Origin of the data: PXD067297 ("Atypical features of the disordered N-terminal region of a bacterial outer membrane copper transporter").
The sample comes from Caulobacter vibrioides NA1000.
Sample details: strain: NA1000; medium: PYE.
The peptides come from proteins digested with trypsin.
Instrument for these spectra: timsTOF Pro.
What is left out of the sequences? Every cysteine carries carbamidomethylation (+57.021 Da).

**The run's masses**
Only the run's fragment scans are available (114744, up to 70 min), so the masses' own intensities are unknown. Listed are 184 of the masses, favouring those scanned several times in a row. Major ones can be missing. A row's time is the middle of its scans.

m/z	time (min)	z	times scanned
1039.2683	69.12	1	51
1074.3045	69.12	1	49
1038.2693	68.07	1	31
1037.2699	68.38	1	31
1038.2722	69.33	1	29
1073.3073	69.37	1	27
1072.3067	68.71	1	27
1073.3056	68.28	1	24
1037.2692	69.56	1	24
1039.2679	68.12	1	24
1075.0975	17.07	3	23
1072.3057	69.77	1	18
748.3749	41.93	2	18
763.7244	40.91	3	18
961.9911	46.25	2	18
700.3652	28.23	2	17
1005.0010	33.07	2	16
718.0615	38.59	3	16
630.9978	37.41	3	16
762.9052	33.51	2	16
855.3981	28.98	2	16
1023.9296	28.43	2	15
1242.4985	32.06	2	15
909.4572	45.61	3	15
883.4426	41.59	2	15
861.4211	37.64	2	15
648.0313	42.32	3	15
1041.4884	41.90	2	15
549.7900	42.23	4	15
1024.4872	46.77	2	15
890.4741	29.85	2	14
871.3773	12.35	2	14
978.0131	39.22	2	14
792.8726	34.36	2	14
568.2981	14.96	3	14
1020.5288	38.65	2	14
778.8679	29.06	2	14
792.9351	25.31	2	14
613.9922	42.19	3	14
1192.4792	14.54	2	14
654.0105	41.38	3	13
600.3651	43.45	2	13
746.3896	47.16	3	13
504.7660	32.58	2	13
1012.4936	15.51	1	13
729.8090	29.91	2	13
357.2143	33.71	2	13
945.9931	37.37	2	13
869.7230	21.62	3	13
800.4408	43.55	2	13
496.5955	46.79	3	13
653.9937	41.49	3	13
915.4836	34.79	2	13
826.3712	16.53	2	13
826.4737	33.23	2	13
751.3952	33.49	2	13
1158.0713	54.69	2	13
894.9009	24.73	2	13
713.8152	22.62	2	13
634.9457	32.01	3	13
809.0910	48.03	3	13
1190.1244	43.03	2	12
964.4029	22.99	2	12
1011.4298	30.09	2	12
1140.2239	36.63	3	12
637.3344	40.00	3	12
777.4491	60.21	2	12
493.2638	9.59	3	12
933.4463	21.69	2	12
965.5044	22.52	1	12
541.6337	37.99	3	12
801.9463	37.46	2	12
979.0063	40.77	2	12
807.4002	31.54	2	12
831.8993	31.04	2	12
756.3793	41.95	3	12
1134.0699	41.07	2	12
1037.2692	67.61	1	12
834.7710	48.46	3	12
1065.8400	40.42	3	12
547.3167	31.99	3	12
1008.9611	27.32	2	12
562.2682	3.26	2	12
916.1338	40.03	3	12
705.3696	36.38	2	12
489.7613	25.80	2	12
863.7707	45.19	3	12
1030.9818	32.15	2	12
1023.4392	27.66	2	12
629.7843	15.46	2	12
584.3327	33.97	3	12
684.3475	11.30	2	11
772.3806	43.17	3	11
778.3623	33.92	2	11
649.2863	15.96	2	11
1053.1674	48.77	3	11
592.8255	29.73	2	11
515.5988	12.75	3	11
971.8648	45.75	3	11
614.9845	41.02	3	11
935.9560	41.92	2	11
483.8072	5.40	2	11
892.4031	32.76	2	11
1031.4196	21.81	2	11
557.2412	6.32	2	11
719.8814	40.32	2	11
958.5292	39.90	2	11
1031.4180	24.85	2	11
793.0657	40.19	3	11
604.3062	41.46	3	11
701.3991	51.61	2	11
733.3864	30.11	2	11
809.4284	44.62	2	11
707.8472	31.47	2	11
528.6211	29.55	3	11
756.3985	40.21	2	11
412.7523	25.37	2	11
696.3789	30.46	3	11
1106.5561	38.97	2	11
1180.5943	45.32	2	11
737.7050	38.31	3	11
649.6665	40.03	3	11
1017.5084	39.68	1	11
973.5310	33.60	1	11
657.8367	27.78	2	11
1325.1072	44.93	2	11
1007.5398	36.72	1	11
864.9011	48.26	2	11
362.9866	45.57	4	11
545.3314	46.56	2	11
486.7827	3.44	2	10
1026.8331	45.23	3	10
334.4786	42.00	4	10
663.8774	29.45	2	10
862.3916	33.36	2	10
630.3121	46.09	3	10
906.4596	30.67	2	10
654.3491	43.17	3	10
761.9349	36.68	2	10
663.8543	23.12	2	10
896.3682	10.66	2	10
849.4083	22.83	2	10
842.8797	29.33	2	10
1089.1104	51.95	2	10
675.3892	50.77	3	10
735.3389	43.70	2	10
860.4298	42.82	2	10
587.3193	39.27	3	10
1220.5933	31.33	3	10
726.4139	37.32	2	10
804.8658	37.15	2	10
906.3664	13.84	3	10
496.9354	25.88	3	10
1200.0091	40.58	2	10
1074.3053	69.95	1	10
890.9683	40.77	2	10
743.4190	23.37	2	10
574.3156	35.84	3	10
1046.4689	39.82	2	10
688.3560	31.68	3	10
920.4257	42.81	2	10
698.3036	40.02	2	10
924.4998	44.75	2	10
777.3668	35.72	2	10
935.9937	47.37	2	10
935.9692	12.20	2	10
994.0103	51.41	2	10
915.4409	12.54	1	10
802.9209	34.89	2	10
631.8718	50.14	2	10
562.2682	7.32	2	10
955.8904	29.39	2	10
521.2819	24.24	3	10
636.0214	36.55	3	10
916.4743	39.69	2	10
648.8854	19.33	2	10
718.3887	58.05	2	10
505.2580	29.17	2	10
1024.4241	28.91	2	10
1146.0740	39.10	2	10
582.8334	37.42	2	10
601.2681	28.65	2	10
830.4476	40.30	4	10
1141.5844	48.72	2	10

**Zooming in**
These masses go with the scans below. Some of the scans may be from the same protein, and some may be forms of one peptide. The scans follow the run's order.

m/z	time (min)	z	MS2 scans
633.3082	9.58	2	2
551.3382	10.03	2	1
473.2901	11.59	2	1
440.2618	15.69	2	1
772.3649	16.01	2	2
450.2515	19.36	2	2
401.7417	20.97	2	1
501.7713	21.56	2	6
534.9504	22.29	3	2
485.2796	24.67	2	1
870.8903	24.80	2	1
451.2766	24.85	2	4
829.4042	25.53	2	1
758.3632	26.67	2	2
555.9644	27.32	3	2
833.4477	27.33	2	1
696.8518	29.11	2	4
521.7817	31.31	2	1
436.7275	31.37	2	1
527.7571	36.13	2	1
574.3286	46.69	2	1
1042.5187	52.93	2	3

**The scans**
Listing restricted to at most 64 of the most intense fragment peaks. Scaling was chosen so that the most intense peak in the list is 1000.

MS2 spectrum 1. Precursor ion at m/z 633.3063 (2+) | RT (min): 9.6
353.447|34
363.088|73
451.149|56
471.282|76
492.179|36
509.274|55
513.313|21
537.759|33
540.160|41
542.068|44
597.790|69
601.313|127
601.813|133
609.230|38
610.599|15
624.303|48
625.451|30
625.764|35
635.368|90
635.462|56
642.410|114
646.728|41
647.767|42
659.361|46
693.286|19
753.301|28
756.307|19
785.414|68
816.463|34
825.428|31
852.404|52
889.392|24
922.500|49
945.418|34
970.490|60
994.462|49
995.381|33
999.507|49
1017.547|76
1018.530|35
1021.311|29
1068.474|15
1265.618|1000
Suggested sequence: M[+15.9949]TSDSSKPLAGR (0.90)
Protein: Short chain dehydrogenase (CCNA_01728, A0A0H3C836)
Peak labels: 513.313 is y5, 1017.547 is y10, 509.274 is y10²⁺, 451.149 is b4, 753.301 is b7, 999.507 is y10-H2O, 945.418 is b9-H2O, 601.313 is p-CH4SO²⁺, 624.303 is p-H2O²⁺, 1265.618 is p, 601.813 is p-CH4SO²⁺+i

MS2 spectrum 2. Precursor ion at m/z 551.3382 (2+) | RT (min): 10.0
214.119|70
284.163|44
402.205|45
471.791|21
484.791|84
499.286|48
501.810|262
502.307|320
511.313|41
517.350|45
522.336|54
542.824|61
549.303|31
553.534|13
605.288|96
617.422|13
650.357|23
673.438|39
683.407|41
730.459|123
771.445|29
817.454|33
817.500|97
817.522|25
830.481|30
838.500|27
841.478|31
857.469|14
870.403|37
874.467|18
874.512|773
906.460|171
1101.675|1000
Suggested sequence: VKGSGGVTLKR (0.99)
Protein: Alkylphosphonate utilization operon protein PhnA (CCNA_03100, A0A0H3CBE6)
Peak labels: 517.350 is y4, 673.438 is y6, 730.459 is y7, 817.500 is y8, 874.512 is y9, 501.810 is y10²⁺, 284.163 is b7-H2O²⁺, 542.824 is p-NH3²⁺, 1101.675 is p, 214.119 is internal-GGV, 502.307 is y10²⁺+i

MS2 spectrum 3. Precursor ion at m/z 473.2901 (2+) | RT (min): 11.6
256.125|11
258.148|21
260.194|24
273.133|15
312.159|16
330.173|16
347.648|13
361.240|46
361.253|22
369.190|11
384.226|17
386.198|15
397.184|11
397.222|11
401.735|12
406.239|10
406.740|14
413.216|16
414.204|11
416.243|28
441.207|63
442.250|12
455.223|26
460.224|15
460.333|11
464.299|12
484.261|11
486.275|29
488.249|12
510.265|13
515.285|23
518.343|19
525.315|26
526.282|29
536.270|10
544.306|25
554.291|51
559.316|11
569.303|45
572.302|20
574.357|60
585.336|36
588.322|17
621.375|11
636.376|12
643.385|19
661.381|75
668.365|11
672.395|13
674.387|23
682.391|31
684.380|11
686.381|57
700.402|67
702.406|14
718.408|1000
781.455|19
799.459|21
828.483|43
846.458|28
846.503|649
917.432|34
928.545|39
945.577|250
Suggested sequence: VKGSGGVTLK (0.99)
Protein: Alkylphosphonate utilization operon protein PhnA (CCNA_03100, A0A0H3CBE6)
Peak labels: 260.194 is y2, 361.240 is y3, 574.357 is y6, 661.381 is y7, 718.408 is y8, 846.503 is y9, 486.275 is b6, 585.336 is b7, 686.381 is b8, 799.459 is b9, 643.385 is y7-H2O, 700.402 is y8-H2O, 828.483 is y9-H2O, 668.365 is b8-H2O, 781.455 is b9-H2O, 945.577 is p

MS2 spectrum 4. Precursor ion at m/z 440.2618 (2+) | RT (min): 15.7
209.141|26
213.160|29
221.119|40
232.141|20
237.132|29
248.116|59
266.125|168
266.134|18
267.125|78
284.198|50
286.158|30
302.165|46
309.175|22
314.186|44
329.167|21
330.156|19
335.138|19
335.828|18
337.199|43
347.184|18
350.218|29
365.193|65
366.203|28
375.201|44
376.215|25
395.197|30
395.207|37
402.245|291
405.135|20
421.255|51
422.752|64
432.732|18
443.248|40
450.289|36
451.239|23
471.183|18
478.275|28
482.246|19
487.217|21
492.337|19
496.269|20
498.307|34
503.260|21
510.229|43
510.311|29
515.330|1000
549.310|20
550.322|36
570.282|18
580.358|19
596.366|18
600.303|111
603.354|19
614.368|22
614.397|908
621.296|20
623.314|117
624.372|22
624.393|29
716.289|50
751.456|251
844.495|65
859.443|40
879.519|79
Suggested sequence: GAHVIAVGR (0.99)
Protein: Short chain dehydrogenase (CCNA_01728, A0A0H3C836)
Peak labels: 232.141 is y2, 402.245 is y4, 515.330 is y5, 614.397 is y6, 751.456 is y7, 266.125 is b3, 365.193 is b4, 478.275 is b5, 549.310 is b6, 314.186 is y3-NH3, 498.307 is y5-NH3, 248.116 is b3-H2O, 347.184 is b4-H2O, 337.199 is a4, 879.519 is p, 213.160 is internal-VI, 284.198 is internal-VIA, 350.218 is internal-HVI, 421.255 is internal-AHVI

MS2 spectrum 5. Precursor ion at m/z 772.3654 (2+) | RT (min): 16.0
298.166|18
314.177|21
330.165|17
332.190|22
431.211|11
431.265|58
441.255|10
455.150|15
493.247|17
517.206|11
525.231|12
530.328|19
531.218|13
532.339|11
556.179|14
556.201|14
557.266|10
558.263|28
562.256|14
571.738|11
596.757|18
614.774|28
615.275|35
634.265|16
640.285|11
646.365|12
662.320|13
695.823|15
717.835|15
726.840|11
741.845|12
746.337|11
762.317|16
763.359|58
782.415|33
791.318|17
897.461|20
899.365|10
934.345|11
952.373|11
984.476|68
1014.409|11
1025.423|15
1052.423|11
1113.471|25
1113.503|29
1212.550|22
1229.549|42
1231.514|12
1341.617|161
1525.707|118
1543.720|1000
Suggested sequence: no reliable match

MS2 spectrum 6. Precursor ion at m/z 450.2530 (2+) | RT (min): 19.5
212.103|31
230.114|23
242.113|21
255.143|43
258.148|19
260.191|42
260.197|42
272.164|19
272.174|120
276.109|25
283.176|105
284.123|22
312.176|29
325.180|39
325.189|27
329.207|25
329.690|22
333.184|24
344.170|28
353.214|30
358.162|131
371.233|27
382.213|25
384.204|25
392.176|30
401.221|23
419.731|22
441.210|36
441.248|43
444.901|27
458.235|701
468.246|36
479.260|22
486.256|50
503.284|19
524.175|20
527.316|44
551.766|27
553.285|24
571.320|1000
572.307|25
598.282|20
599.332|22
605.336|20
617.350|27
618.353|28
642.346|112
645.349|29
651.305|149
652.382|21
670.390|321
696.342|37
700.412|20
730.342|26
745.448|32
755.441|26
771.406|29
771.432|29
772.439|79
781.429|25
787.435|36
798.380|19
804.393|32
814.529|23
Suggested sequence: GATVLGEPR (0.99)
Protein: Methylmalonyl CoA epimerase (CCNA_02011, A0A0H3C7Z1)
Peak labels: 272.174 is y2, 401.221 is y3, 458.235 is y4, 571.320 is y5, 670.390 is y6, 771.432 is y7, 230.114 is b3, 255.143 is y2-NH3, 441.210 is y4-NH3, 652.382 is y6-H2O, 212.103 is b3-H2O, 441.248 is p-H2O²⁺, 284.123 is internal-GEP

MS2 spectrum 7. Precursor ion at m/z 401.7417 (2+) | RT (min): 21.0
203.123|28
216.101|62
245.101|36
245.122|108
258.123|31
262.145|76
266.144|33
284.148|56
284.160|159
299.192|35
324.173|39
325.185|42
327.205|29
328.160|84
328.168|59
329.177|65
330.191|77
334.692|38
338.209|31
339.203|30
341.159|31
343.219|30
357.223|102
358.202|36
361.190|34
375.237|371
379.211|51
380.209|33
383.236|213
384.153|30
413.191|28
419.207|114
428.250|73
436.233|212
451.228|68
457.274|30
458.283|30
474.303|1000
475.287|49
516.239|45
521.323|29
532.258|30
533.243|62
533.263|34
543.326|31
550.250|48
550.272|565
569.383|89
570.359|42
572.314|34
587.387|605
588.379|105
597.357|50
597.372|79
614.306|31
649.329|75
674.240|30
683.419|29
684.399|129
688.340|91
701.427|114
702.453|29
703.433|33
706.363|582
Suggested sequence: TNIVLSR (0.98)
Protein: Dihydrofolate reductase (CCNA_02210, A0A0H3C9U0)
Peak labels: 375.237 is y3, 474.303 is y4, 587.387 is y5, 701.427 is y6, 216.101 is b2, 329.177 is b3, 428.250 is b4, 245.122 is y2-NH3, 357.223 is y3-H2O, 358.202 is y3-NH3, 457.274 is y4-NH3, 569.383 is y5-H2O, 570.359 is y5-NH3, 683.419 is y6-H2O, 684.399 is y6-NH3, 327.205 is internal-NIV

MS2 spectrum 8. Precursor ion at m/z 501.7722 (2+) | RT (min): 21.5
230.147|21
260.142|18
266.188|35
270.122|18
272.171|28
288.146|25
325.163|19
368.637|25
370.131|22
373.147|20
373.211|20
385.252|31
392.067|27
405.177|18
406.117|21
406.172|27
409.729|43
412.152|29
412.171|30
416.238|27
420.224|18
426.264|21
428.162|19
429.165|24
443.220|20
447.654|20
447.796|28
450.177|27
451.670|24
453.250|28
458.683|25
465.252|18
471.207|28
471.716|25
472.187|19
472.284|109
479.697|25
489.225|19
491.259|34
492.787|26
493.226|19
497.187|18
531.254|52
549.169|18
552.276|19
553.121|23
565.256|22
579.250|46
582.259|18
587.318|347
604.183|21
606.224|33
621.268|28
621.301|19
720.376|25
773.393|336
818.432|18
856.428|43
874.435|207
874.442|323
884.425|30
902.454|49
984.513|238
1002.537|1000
Suggested sequence: KTWDSLPR (0.99)
Protein: Dihydrofolate reductase (CCNA_02210, A0A0H3C9U0)
Peak labels: 272.171 is y2, 385.252 is y3, 472.284 is y4, 587.318 is y5, 773.393 is y6, 874.442 is y7, 230.147 is b2, 531.254 is b4, 856.428 is y7-H2O, 1002.537 is p

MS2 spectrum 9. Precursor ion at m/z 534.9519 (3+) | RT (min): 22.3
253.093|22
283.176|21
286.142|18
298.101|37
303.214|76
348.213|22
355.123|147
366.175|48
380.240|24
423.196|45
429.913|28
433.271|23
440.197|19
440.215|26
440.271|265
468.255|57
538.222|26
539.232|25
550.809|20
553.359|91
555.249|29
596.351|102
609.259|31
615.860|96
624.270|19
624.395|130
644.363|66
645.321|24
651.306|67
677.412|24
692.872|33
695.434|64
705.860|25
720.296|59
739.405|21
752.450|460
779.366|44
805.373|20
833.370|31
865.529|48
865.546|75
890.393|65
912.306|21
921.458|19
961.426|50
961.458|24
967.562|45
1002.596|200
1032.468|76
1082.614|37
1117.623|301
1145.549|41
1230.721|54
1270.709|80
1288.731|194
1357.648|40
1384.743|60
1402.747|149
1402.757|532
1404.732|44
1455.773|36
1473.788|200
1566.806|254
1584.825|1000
Suggested sequence: EADGLDHLGAAIHKR (0.99)
Protein: Short chain dehydrogenase (CCNA_01728, A0A0H3C836)
Peak labels: 303.214 is y2, 440.271 is y3, 553.359 is y4, 624.395 is y5, 695.434 is y6, 348.213 is y6²⁺, 752.450 is y7, 865.529 is y8, 433.271 is y8²⁺, 1002.596 is y9, 1117.623 is y10, 1230.721 is y11, 615.860 is y11²⁺, 644.363 is y12²⁺, 429.913 is y12³⁺, 1402.757 is y13, 468.255 is y13³⁺, 1473.788 is y14, 550.809 is y10-NH3²⁺, 1270.709 is y12-NH3, 1384.743 is y13-H2O, 692.872 is y13-H2O²⁺, 1455.773 is y14-H2O, 298.101 is b3-H2O, 355.123 is b4-H2O, 720.296 is b7-H2O, 833.370 is b8-H2O, 890.393 is b9-H2O, 961.426 is b10-H2O, 1032.468 is b11-H2O, 1145.549 is b12-H2O, 705.860 is b14-H2O²⁺, 253.093 is internal-DH, 286.142 is internal-DGL, 366.175 is internal-LDH, 423.196 is internal-GLDH

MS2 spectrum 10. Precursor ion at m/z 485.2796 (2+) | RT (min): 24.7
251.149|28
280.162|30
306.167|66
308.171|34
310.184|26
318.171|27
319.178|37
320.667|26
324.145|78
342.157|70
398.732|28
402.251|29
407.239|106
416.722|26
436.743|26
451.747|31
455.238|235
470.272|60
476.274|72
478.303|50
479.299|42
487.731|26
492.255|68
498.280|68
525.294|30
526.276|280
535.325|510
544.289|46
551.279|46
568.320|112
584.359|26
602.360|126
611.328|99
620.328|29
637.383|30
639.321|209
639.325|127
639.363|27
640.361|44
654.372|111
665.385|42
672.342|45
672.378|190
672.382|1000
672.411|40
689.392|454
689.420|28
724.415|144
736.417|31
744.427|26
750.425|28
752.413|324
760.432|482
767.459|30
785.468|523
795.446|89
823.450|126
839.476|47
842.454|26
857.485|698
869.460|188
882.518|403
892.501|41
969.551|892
Suggested sequence: SPIHGFLAK (0.99)
Protein: Methylmalonyl CoA epimerase (CCNA_02011, A0A0H3C7Z1)
Peak labels: 478.303 is y4, 535.325 is y5, 672.382 is y6, 785.468 is y7, 882.518 is y8, 492.255 is b5, 639.325 is b6, 752.413 is b7, 823.450 is b8, 280.162 is b3-H2O, 611.328 is a6, 724.415 is a7, 476.274 is p-H2O²⁺, 969.551 is p, 308.171 is internal-IHG, 342.157 is internal-HGF, 455.238 is internal-IHGF

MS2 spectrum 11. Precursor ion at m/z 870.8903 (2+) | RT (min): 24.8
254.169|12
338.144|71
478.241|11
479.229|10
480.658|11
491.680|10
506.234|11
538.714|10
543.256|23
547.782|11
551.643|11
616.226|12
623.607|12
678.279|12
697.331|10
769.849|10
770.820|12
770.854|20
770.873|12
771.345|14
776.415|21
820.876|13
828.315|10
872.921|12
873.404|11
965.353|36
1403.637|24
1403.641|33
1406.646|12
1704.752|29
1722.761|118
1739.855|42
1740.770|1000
Suggested sequence: EAHPAGDGDDHAFVFR (0.90)
Protein: Dihydrofolate reductase (CCNA_02210, A0A0H3C9U0)
Peak labels: 776.415 is y6, 1403.637 is y13, 770.854 is y14²⁺, 338.144 is b3, 506.234 is b5, 678.279 is b7, 965.353 is b10, 478.241 is a5, 1740.770 is p

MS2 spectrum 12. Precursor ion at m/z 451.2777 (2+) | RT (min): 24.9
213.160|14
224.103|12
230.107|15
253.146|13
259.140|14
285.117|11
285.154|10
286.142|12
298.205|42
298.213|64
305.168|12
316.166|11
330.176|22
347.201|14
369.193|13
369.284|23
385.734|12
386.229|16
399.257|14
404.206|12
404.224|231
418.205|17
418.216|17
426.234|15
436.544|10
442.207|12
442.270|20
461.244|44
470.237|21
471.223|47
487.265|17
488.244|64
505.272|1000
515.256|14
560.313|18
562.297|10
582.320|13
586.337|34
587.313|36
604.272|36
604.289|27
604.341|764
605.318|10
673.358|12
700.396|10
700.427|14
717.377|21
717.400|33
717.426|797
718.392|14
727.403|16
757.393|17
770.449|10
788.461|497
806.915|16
Suggested sequence: IALVTGATR (0.99)
Protein: Short chain dehydrogenase (CCNA_01728, A0A0H3C836)
Peak labels: 347.201 is y3, 404.224 is y4, 505.272 is y5, 604.341 is y6, 717.426 is y7, 788.461 is y8, 298.213 is b3, 259.140 is y2-NH3, 330.176 is y3-NH3, 487.265 is y5-H2O, 488.244 is y5-NH3, 587.313 is y6-NH3, 700.396 is y7-NH3, 770.449 is y8-H2O, 442.270 is p-H2O²⁺, 213.160 is internal-LV

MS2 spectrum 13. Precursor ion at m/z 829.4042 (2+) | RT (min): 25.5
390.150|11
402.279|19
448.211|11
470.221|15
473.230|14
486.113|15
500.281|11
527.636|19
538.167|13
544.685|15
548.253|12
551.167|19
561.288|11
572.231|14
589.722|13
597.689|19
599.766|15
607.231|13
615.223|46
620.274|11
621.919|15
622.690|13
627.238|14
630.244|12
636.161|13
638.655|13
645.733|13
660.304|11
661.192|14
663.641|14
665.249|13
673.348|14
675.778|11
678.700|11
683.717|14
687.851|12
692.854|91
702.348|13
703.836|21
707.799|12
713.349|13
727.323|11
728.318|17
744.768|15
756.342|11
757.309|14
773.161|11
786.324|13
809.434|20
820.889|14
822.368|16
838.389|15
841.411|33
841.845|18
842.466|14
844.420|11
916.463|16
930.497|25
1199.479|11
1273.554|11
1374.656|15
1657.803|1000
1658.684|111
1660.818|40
Suggested sequence: TGDPDEIEANVDKVR (0.60)
Protein: Alkylphosphonate utilization operon protein PhnA (CCNA_03100, A0A0H3CBE6), if the peptide is right
Peak labels: 402.279 is y3, 930.497 is y8, 692.854 is y12²⁺, 615.223 is b6, 500.281 is y4-NH3, 820.889 is p-NH3²⁺, 1657.803 is p

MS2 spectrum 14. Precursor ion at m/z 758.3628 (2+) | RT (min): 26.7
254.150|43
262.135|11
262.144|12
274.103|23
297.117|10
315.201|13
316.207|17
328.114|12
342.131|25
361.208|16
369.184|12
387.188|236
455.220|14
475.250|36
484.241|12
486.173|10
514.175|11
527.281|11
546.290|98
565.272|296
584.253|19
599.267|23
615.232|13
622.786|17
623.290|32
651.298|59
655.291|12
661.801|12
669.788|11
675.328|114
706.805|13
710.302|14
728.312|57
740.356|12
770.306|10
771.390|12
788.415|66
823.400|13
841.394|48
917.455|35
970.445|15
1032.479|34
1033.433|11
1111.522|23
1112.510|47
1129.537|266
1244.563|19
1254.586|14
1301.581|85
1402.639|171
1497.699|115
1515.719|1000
Suggested sequence: LTGDPDEIEANVDK (0.99)
Protein: Alkylphosphonate utilization operon protein PhnA (CCNA_03100, A0A0H3CBE6)
Peak labels: 262.144 is y2, 361.208 is y3, 475.250 is y4, 546.290 is y5, 675.328 is y6, 788.415 is y7, 917.455 is y8, 1032.479 is y9, 1129.537 is y10, 565.272 is y10²⁺, 1244.563 is y11, 622.786 is y11²⁺, 1301.581 is y12, 651.298 is y12²⁺, 1402.639 is y13, 387.188 is b4, 484.241 is b5, 599.267 is b6, 728.312 is b7, 841.394 is b8, 970.445 is b9, 1254.586 is b12, 771.390 is y7-NH3, 1111.522 is y10-H2O, 1112.510 is y10-NH3, 254.150 is b3-H2O, 710.302 is b7-H2O, 1515.719 is p, 274.103 is internal-TGD, 328.114 is internal-DPD, 342.131 is internal-PDE, 584.253 is internal-PDEIE, 655.291 is internal-PDEIEA

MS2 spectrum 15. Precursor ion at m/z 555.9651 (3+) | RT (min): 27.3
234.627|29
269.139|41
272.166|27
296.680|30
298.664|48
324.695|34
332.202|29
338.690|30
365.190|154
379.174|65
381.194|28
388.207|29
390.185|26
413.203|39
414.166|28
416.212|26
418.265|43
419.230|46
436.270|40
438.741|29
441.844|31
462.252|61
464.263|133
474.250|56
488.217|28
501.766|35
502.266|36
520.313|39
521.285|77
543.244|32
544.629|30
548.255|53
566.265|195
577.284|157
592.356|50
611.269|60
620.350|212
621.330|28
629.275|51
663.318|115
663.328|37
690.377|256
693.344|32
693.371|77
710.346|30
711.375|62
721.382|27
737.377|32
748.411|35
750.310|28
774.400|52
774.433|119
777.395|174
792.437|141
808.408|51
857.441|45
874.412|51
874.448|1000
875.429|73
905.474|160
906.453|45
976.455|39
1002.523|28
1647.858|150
Suggested sequence: LNHVGVATPSIDESVK (0.99)
Protein: Methylmalonyl CoA epimerase (CCNA_02011, A0A0H3C7Z1)
Peak labels: 462.252 is y4, 577.284 is y5, 690.377 is y6, 777.395 is y7, 874.448 is y8, 365.190 is b3, 464.263 is b4, 521.285 is b5, 620.350 is b6, 792.437 is b8, 857.441 is y8-NH3, 711.375 is y14-NH3²⁺, 774.433 is b8-H2O, 388.207 is b8-NH3²⁺, 436.270 is a4, 592.356 is a6, 413.203 is internal-PSID, 629.275 is internal-PSIDES
Looks chimeric with: AASHQAPPPAGFDLTGK/3 at m/z 555.62, with 418.265 is y4, 566.265 is b6, 663.318 is b7, 905.474 is y9, 1002.523 is y10

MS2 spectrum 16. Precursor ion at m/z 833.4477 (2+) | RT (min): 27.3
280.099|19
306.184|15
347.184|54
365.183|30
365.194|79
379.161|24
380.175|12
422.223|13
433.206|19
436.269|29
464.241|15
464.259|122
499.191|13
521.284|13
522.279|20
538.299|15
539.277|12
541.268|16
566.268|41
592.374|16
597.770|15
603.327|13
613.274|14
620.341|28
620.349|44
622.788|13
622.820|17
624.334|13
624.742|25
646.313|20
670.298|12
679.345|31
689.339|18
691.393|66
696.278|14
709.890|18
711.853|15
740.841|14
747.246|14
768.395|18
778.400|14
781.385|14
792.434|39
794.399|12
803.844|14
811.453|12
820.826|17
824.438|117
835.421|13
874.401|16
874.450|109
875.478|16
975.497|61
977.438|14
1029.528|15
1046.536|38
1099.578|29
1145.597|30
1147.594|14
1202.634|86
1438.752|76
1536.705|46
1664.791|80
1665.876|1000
Same neutral mass as scan 15, at another charge and at about the same time. The peaks in common include scan 15's b3, b4, b5, b6, b8 and y8.
Suggested sequence: LNHVGVATPSIDESVK (0.90)
Protein: Methylmalonyl CoA epimerase (CCNA_02011, A0A0H3C7Z1)
Peak labels: 874.450 is y8, 975.497 is y9, 1046.536 is y10, 1145.597 is y11, 1202.634 is y12, 1438.752 is y14, 365.194 is b3, 464.259 is b4, 521.284 is b5, 620.349 is b6, 691.393 is b7, 792.434 is b8, 768.395 is y15-NH3²⁺, 347.184 is b3-H2O, 603.327 is b6-NH3, 436.269 is a4, 824.438 is p-H2O²⁺, 1665.876 is p

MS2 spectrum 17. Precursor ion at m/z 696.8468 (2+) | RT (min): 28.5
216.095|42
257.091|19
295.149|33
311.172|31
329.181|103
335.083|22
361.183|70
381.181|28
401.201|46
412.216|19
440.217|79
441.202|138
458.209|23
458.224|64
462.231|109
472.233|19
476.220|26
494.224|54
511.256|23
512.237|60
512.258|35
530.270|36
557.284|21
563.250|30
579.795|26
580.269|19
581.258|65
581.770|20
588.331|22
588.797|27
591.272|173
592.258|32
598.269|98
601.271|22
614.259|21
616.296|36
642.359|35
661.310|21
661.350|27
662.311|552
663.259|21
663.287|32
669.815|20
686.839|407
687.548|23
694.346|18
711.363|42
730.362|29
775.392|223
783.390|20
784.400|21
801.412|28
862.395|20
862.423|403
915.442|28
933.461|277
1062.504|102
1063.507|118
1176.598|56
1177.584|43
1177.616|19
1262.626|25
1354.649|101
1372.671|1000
Suggested sequence: not identified
Several fragments fit a peptide of similar m/z: QSLEASLAETEGR/2 at m/z 695.84, with 329.181 is b3, 361.183 is y3, 458.224 is b4, 462.231 is y4, 591.272 is y5, 616.296 is b6, 662.311 is y6, 775.392 is y7, 862.423 is y8, 933.461 is y9, 1062.504 is y10, 1262.626 is y12

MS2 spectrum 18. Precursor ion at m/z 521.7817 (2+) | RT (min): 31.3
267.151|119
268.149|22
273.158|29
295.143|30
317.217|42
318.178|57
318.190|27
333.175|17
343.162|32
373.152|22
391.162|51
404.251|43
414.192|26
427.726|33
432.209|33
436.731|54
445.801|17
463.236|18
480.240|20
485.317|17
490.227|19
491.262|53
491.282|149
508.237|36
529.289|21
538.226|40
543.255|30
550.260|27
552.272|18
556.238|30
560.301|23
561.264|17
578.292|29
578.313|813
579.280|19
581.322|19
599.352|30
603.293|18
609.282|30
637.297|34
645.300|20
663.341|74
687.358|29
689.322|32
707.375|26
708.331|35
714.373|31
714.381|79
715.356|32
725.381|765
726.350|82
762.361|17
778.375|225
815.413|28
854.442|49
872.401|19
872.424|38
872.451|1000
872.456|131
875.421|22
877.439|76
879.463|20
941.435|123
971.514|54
Suggested sequence: AVFFSSSVAK (0.99)
Protein: Short chain dehydrogenase (CCNA_01728, A0A0H3C836)
Peak labels: 317.217 is y3, 404.251 is y4, 491.282 is y5, 578.313 is y6, 725.381 is y7, 872.451 is y8, 436.731 is y8²⁺, 971.514 is y9, 318.178 is b3, 552.272 is b5, 726.350 is b7, 560.301 is y6-H2O, 707.375 is y7-H2O, 854.442 is y8-H2O, 427.726 is y8-H2O²⁺, 708.331 is b7-H2O, 267.151 is internal-FF-CO, 295.143 is internal-FF

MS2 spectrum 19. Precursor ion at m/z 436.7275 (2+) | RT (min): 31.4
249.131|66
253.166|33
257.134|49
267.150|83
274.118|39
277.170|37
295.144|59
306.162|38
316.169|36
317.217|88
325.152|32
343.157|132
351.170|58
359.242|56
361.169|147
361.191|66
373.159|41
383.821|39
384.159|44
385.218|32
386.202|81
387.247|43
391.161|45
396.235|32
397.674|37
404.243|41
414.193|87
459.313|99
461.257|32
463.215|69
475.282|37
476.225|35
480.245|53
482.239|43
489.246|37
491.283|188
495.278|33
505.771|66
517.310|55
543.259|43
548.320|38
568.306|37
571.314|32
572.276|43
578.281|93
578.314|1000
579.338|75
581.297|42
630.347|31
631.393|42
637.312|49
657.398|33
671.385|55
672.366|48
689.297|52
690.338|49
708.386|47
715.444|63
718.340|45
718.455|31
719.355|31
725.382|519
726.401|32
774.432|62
Relative to scan 18, the neutral mass is about 170.11 Da lighter. Shared peaks include that scan's y3, y4, y5, y6 and y7.
Suggested sequence: FFSSSVAK (0.99)
Protein: Short chain dehydrogenase (CCNA_01728, A0A0H3C836)
Peak labels: 317.217 is y3, 404.243 is y4, 491.283 is y5, 578.314 is y6, 725.382 is y7, 295.144 is b2, 267.150 is a2, 361.169 is internal-SSSV

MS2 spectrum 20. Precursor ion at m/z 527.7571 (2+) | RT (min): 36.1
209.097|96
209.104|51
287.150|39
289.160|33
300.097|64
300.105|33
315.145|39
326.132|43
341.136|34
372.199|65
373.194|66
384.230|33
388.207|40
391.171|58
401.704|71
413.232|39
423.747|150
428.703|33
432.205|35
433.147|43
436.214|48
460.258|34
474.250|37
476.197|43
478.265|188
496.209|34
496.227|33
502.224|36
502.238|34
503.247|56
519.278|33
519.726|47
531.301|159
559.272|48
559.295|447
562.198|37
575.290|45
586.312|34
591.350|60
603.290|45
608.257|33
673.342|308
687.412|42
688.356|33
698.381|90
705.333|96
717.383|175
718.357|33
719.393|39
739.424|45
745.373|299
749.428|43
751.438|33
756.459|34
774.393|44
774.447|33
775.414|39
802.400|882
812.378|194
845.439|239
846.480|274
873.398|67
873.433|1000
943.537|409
Suggested sequence: SRPAFWGAY (0.85)
Protein: Short chain dehydrogenase (CCNA_01728, A0A0H3C836)
Peak labels: 496.227 is y4, 559.295 is b5, 745.373 is b6, 373.194 is b6²⁺, 802.400 is b7, 401.704 is b7²⁺, 873.433 is b8, 428.703 is b8-NH3²⁺, 531.301 is a5, 717.383 is a6, 845.439 is a8, 315.145 is internal-WGA

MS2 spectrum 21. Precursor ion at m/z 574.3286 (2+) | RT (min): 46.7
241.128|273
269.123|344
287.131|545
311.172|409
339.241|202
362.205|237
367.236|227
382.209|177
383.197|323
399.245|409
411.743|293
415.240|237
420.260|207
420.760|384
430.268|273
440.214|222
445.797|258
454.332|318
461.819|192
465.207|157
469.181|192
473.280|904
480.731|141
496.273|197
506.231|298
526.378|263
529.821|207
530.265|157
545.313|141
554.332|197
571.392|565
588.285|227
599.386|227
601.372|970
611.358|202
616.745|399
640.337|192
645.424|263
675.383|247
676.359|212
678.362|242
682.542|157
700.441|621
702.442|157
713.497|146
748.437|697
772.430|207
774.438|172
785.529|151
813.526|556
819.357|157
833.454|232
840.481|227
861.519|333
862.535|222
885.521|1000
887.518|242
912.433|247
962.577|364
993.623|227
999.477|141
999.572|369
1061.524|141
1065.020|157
Suggested sequence: ANTLFKPIIM (0.99)
Protein: Dihydrofolate reductase (CCNA_02210, A0A0H3C9U0)
Peak labels: 473.280 is y4, 601.372 is y5, 748.437 is y6, 861.519 is y7, 962.577 is y8, 287.131 is b3, 675.383 is b6, 772.430 is b7, 885.521 is b8, 269.123 is b3-H2O, 382.209 is b4-H2O, 383.197 is b4-NH3, 530.265 is b5-NH3, 339.241 is internal-KPI, 362.205 is internal-TLF

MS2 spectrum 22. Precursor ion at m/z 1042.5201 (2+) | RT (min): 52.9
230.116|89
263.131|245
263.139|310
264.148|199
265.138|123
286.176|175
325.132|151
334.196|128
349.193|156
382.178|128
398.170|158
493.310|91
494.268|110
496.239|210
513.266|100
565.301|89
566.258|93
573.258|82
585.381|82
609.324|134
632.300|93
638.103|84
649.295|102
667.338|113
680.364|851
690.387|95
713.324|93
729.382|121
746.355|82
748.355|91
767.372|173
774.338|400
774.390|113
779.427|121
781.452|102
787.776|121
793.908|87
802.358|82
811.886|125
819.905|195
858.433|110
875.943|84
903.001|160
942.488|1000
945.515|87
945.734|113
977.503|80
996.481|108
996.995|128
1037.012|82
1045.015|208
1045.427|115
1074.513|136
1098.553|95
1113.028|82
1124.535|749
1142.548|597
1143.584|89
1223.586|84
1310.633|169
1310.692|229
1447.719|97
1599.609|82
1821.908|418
Suggested sequence: SAAFPGENPATVPAPETIAPF (0.75)
Protein: Short chain dehydrogenase (CCNA_01728, A0A0H3C836), if the peptide is right
Peak labels: 263.139 is y2, 774.390 is y7, 942.488 is y9, 1310.692 is y13, 230.116 is b3, 774.338 is b8, 1142.548 is b12, 1310.633 is b14, 1821.908 is b19, 1124.535 is b12-H2O, 286.176 is internal-TIA, 496.239 is internal-PAPET, 566.258 is internal-PGENPA, 609.324 is internal-PAPETI

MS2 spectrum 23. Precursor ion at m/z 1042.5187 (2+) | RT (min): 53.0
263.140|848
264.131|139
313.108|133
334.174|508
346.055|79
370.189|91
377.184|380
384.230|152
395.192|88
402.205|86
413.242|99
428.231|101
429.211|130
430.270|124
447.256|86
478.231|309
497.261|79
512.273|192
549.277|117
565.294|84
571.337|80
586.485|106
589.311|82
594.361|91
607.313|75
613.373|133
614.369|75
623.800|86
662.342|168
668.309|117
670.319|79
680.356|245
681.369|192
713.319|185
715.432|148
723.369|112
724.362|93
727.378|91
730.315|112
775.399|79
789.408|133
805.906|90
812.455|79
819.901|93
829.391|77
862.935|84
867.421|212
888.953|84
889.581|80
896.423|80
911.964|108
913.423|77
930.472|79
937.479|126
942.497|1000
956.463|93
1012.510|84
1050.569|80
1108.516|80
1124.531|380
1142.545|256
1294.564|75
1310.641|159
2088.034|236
Suggested sequence: SAAFPGENPATVPAPETIAPF (0.90)
Protein: Short chain dehydrogenase (CCNA_01728, A0A0H3C836)
Peak labels: 263.140 is y2, 334.174 is y3, 447.256 is y4, 942.497 is y9, 377.184 is b4, 1142.545 is b12, 1310.641 is b14, 1124.531 is b12-H2O, 395.192 is internal-PAPE, 512.273 is internal-PETIA

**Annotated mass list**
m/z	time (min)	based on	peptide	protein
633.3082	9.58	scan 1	M[+15.9949]TSDSSKPLAGR	Short chain dehydrogenase (A0A0H3C836)
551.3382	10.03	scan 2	VKGSGGVTLKR	Alkylphosphonate utilization operon protein PhnA (A0A0H3CBE6)
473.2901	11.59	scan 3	VKGSGGVTLK	Alkylphosphonate utilization operon protein PhnA (A0A0H3CBE6)
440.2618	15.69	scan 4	GAHVIAVGR	Short chain dehydrogenase (A0A0H3C836)
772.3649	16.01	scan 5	unknown	-
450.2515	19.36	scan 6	GATVLGEPR	Methylmalonyl CoA epimerase (A0A0H3C7Z1)
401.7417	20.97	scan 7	TNIVLSR	Dihydrofolate reductase (A0A0H3C9U0)
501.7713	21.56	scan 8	KTWDSLPR	Dihydrofolate reductase (A0A0H3C9U0)
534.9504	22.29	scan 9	EADGLDHLGAAIHKR	Short chain dehydrogenase (A0A0H3C836)
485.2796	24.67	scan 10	SPIHGFLAK	Methylmalonyl CoA epimerase (A0A0H3C7Z1)
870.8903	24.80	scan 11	EAHPAGDGDDHAFVFR	Dihydrofolate reductase (A0A0H3C9U0)
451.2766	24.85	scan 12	IALVTGATR	Short chain dehydrogenase (A0A0H3C836)
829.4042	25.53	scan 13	TGDPDEIEANVDKVR (uncertain)	Alkylphosphonate utilization operon protein PhnA (A0A0H3CBE6), if the peptide is right
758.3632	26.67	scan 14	LTGDPDEIEANVDK	Alkylphosphonate utilization operon protein PhnA (A0A0H3CBE6)
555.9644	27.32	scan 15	LNHVGVATPSIDESVK	Methylmalonyl CoA epimerase (A0A0H3C7Z1)
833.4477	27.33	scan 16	LNHVGVATPSIDESVK	Methylmalonyl CoA epimerase (A0A0H3C7Z1)
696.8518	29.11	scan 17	unknown	-
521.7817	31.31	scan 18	AVFFSSSVAK	Short chain dehydrogenase (A0A0H3C836)
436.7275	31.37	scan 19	FFSSSVAK	Short chain dehydrogenase (A0A0H3C836)
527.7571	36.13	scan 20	SRPAFWGAY	Short chain dehydrogenase (A0A0H3C836)
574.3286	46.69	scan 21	ANTLFKPIIM	Dihydrofolate reductase (A0A0H3C9U0)
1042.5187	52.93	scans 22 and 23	SAAFPGENPATVPAPETIAPF	Short chain dehydrogenase (A0A0H3C836)

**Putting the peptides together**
- Scans 1, 4, 9, 12, 18, 19, 20 and 23: 8 peptides of Short chain dehydrogenase (CCNA_01728, A0A0H3C836). These scans cover residues 1-21, 35-43, 72-86, 144-162 and 201-221 of its 251 residues. Scan 22 may belong here too.
- Scans 2, 3 and 14: 3 peptides of Alkylphosphonate utilization operon protein PhnA (CCNA_03100, A0A0H3CBE6). These scans cover residues 27-37 and 46-59 of its 73 residues. Scan 13 may belong here too.
- Scans 6, 10, 15 and 16: 3 peptides of Methylmalonyl CoA epimerase (CCNA_02011, A0A0H3C7Z1). These scans cover residues 5-20, 64-72 and 99-107 of its 139 residues.
- Scans 7, 8, 11 and 21: 4 peptides of Dihydrofolate reductase (CCNA_02210, A0A0H3C9U0). These scans cover residues 37-46, 49-56, 63-69 and 151-166 of its 171 residues.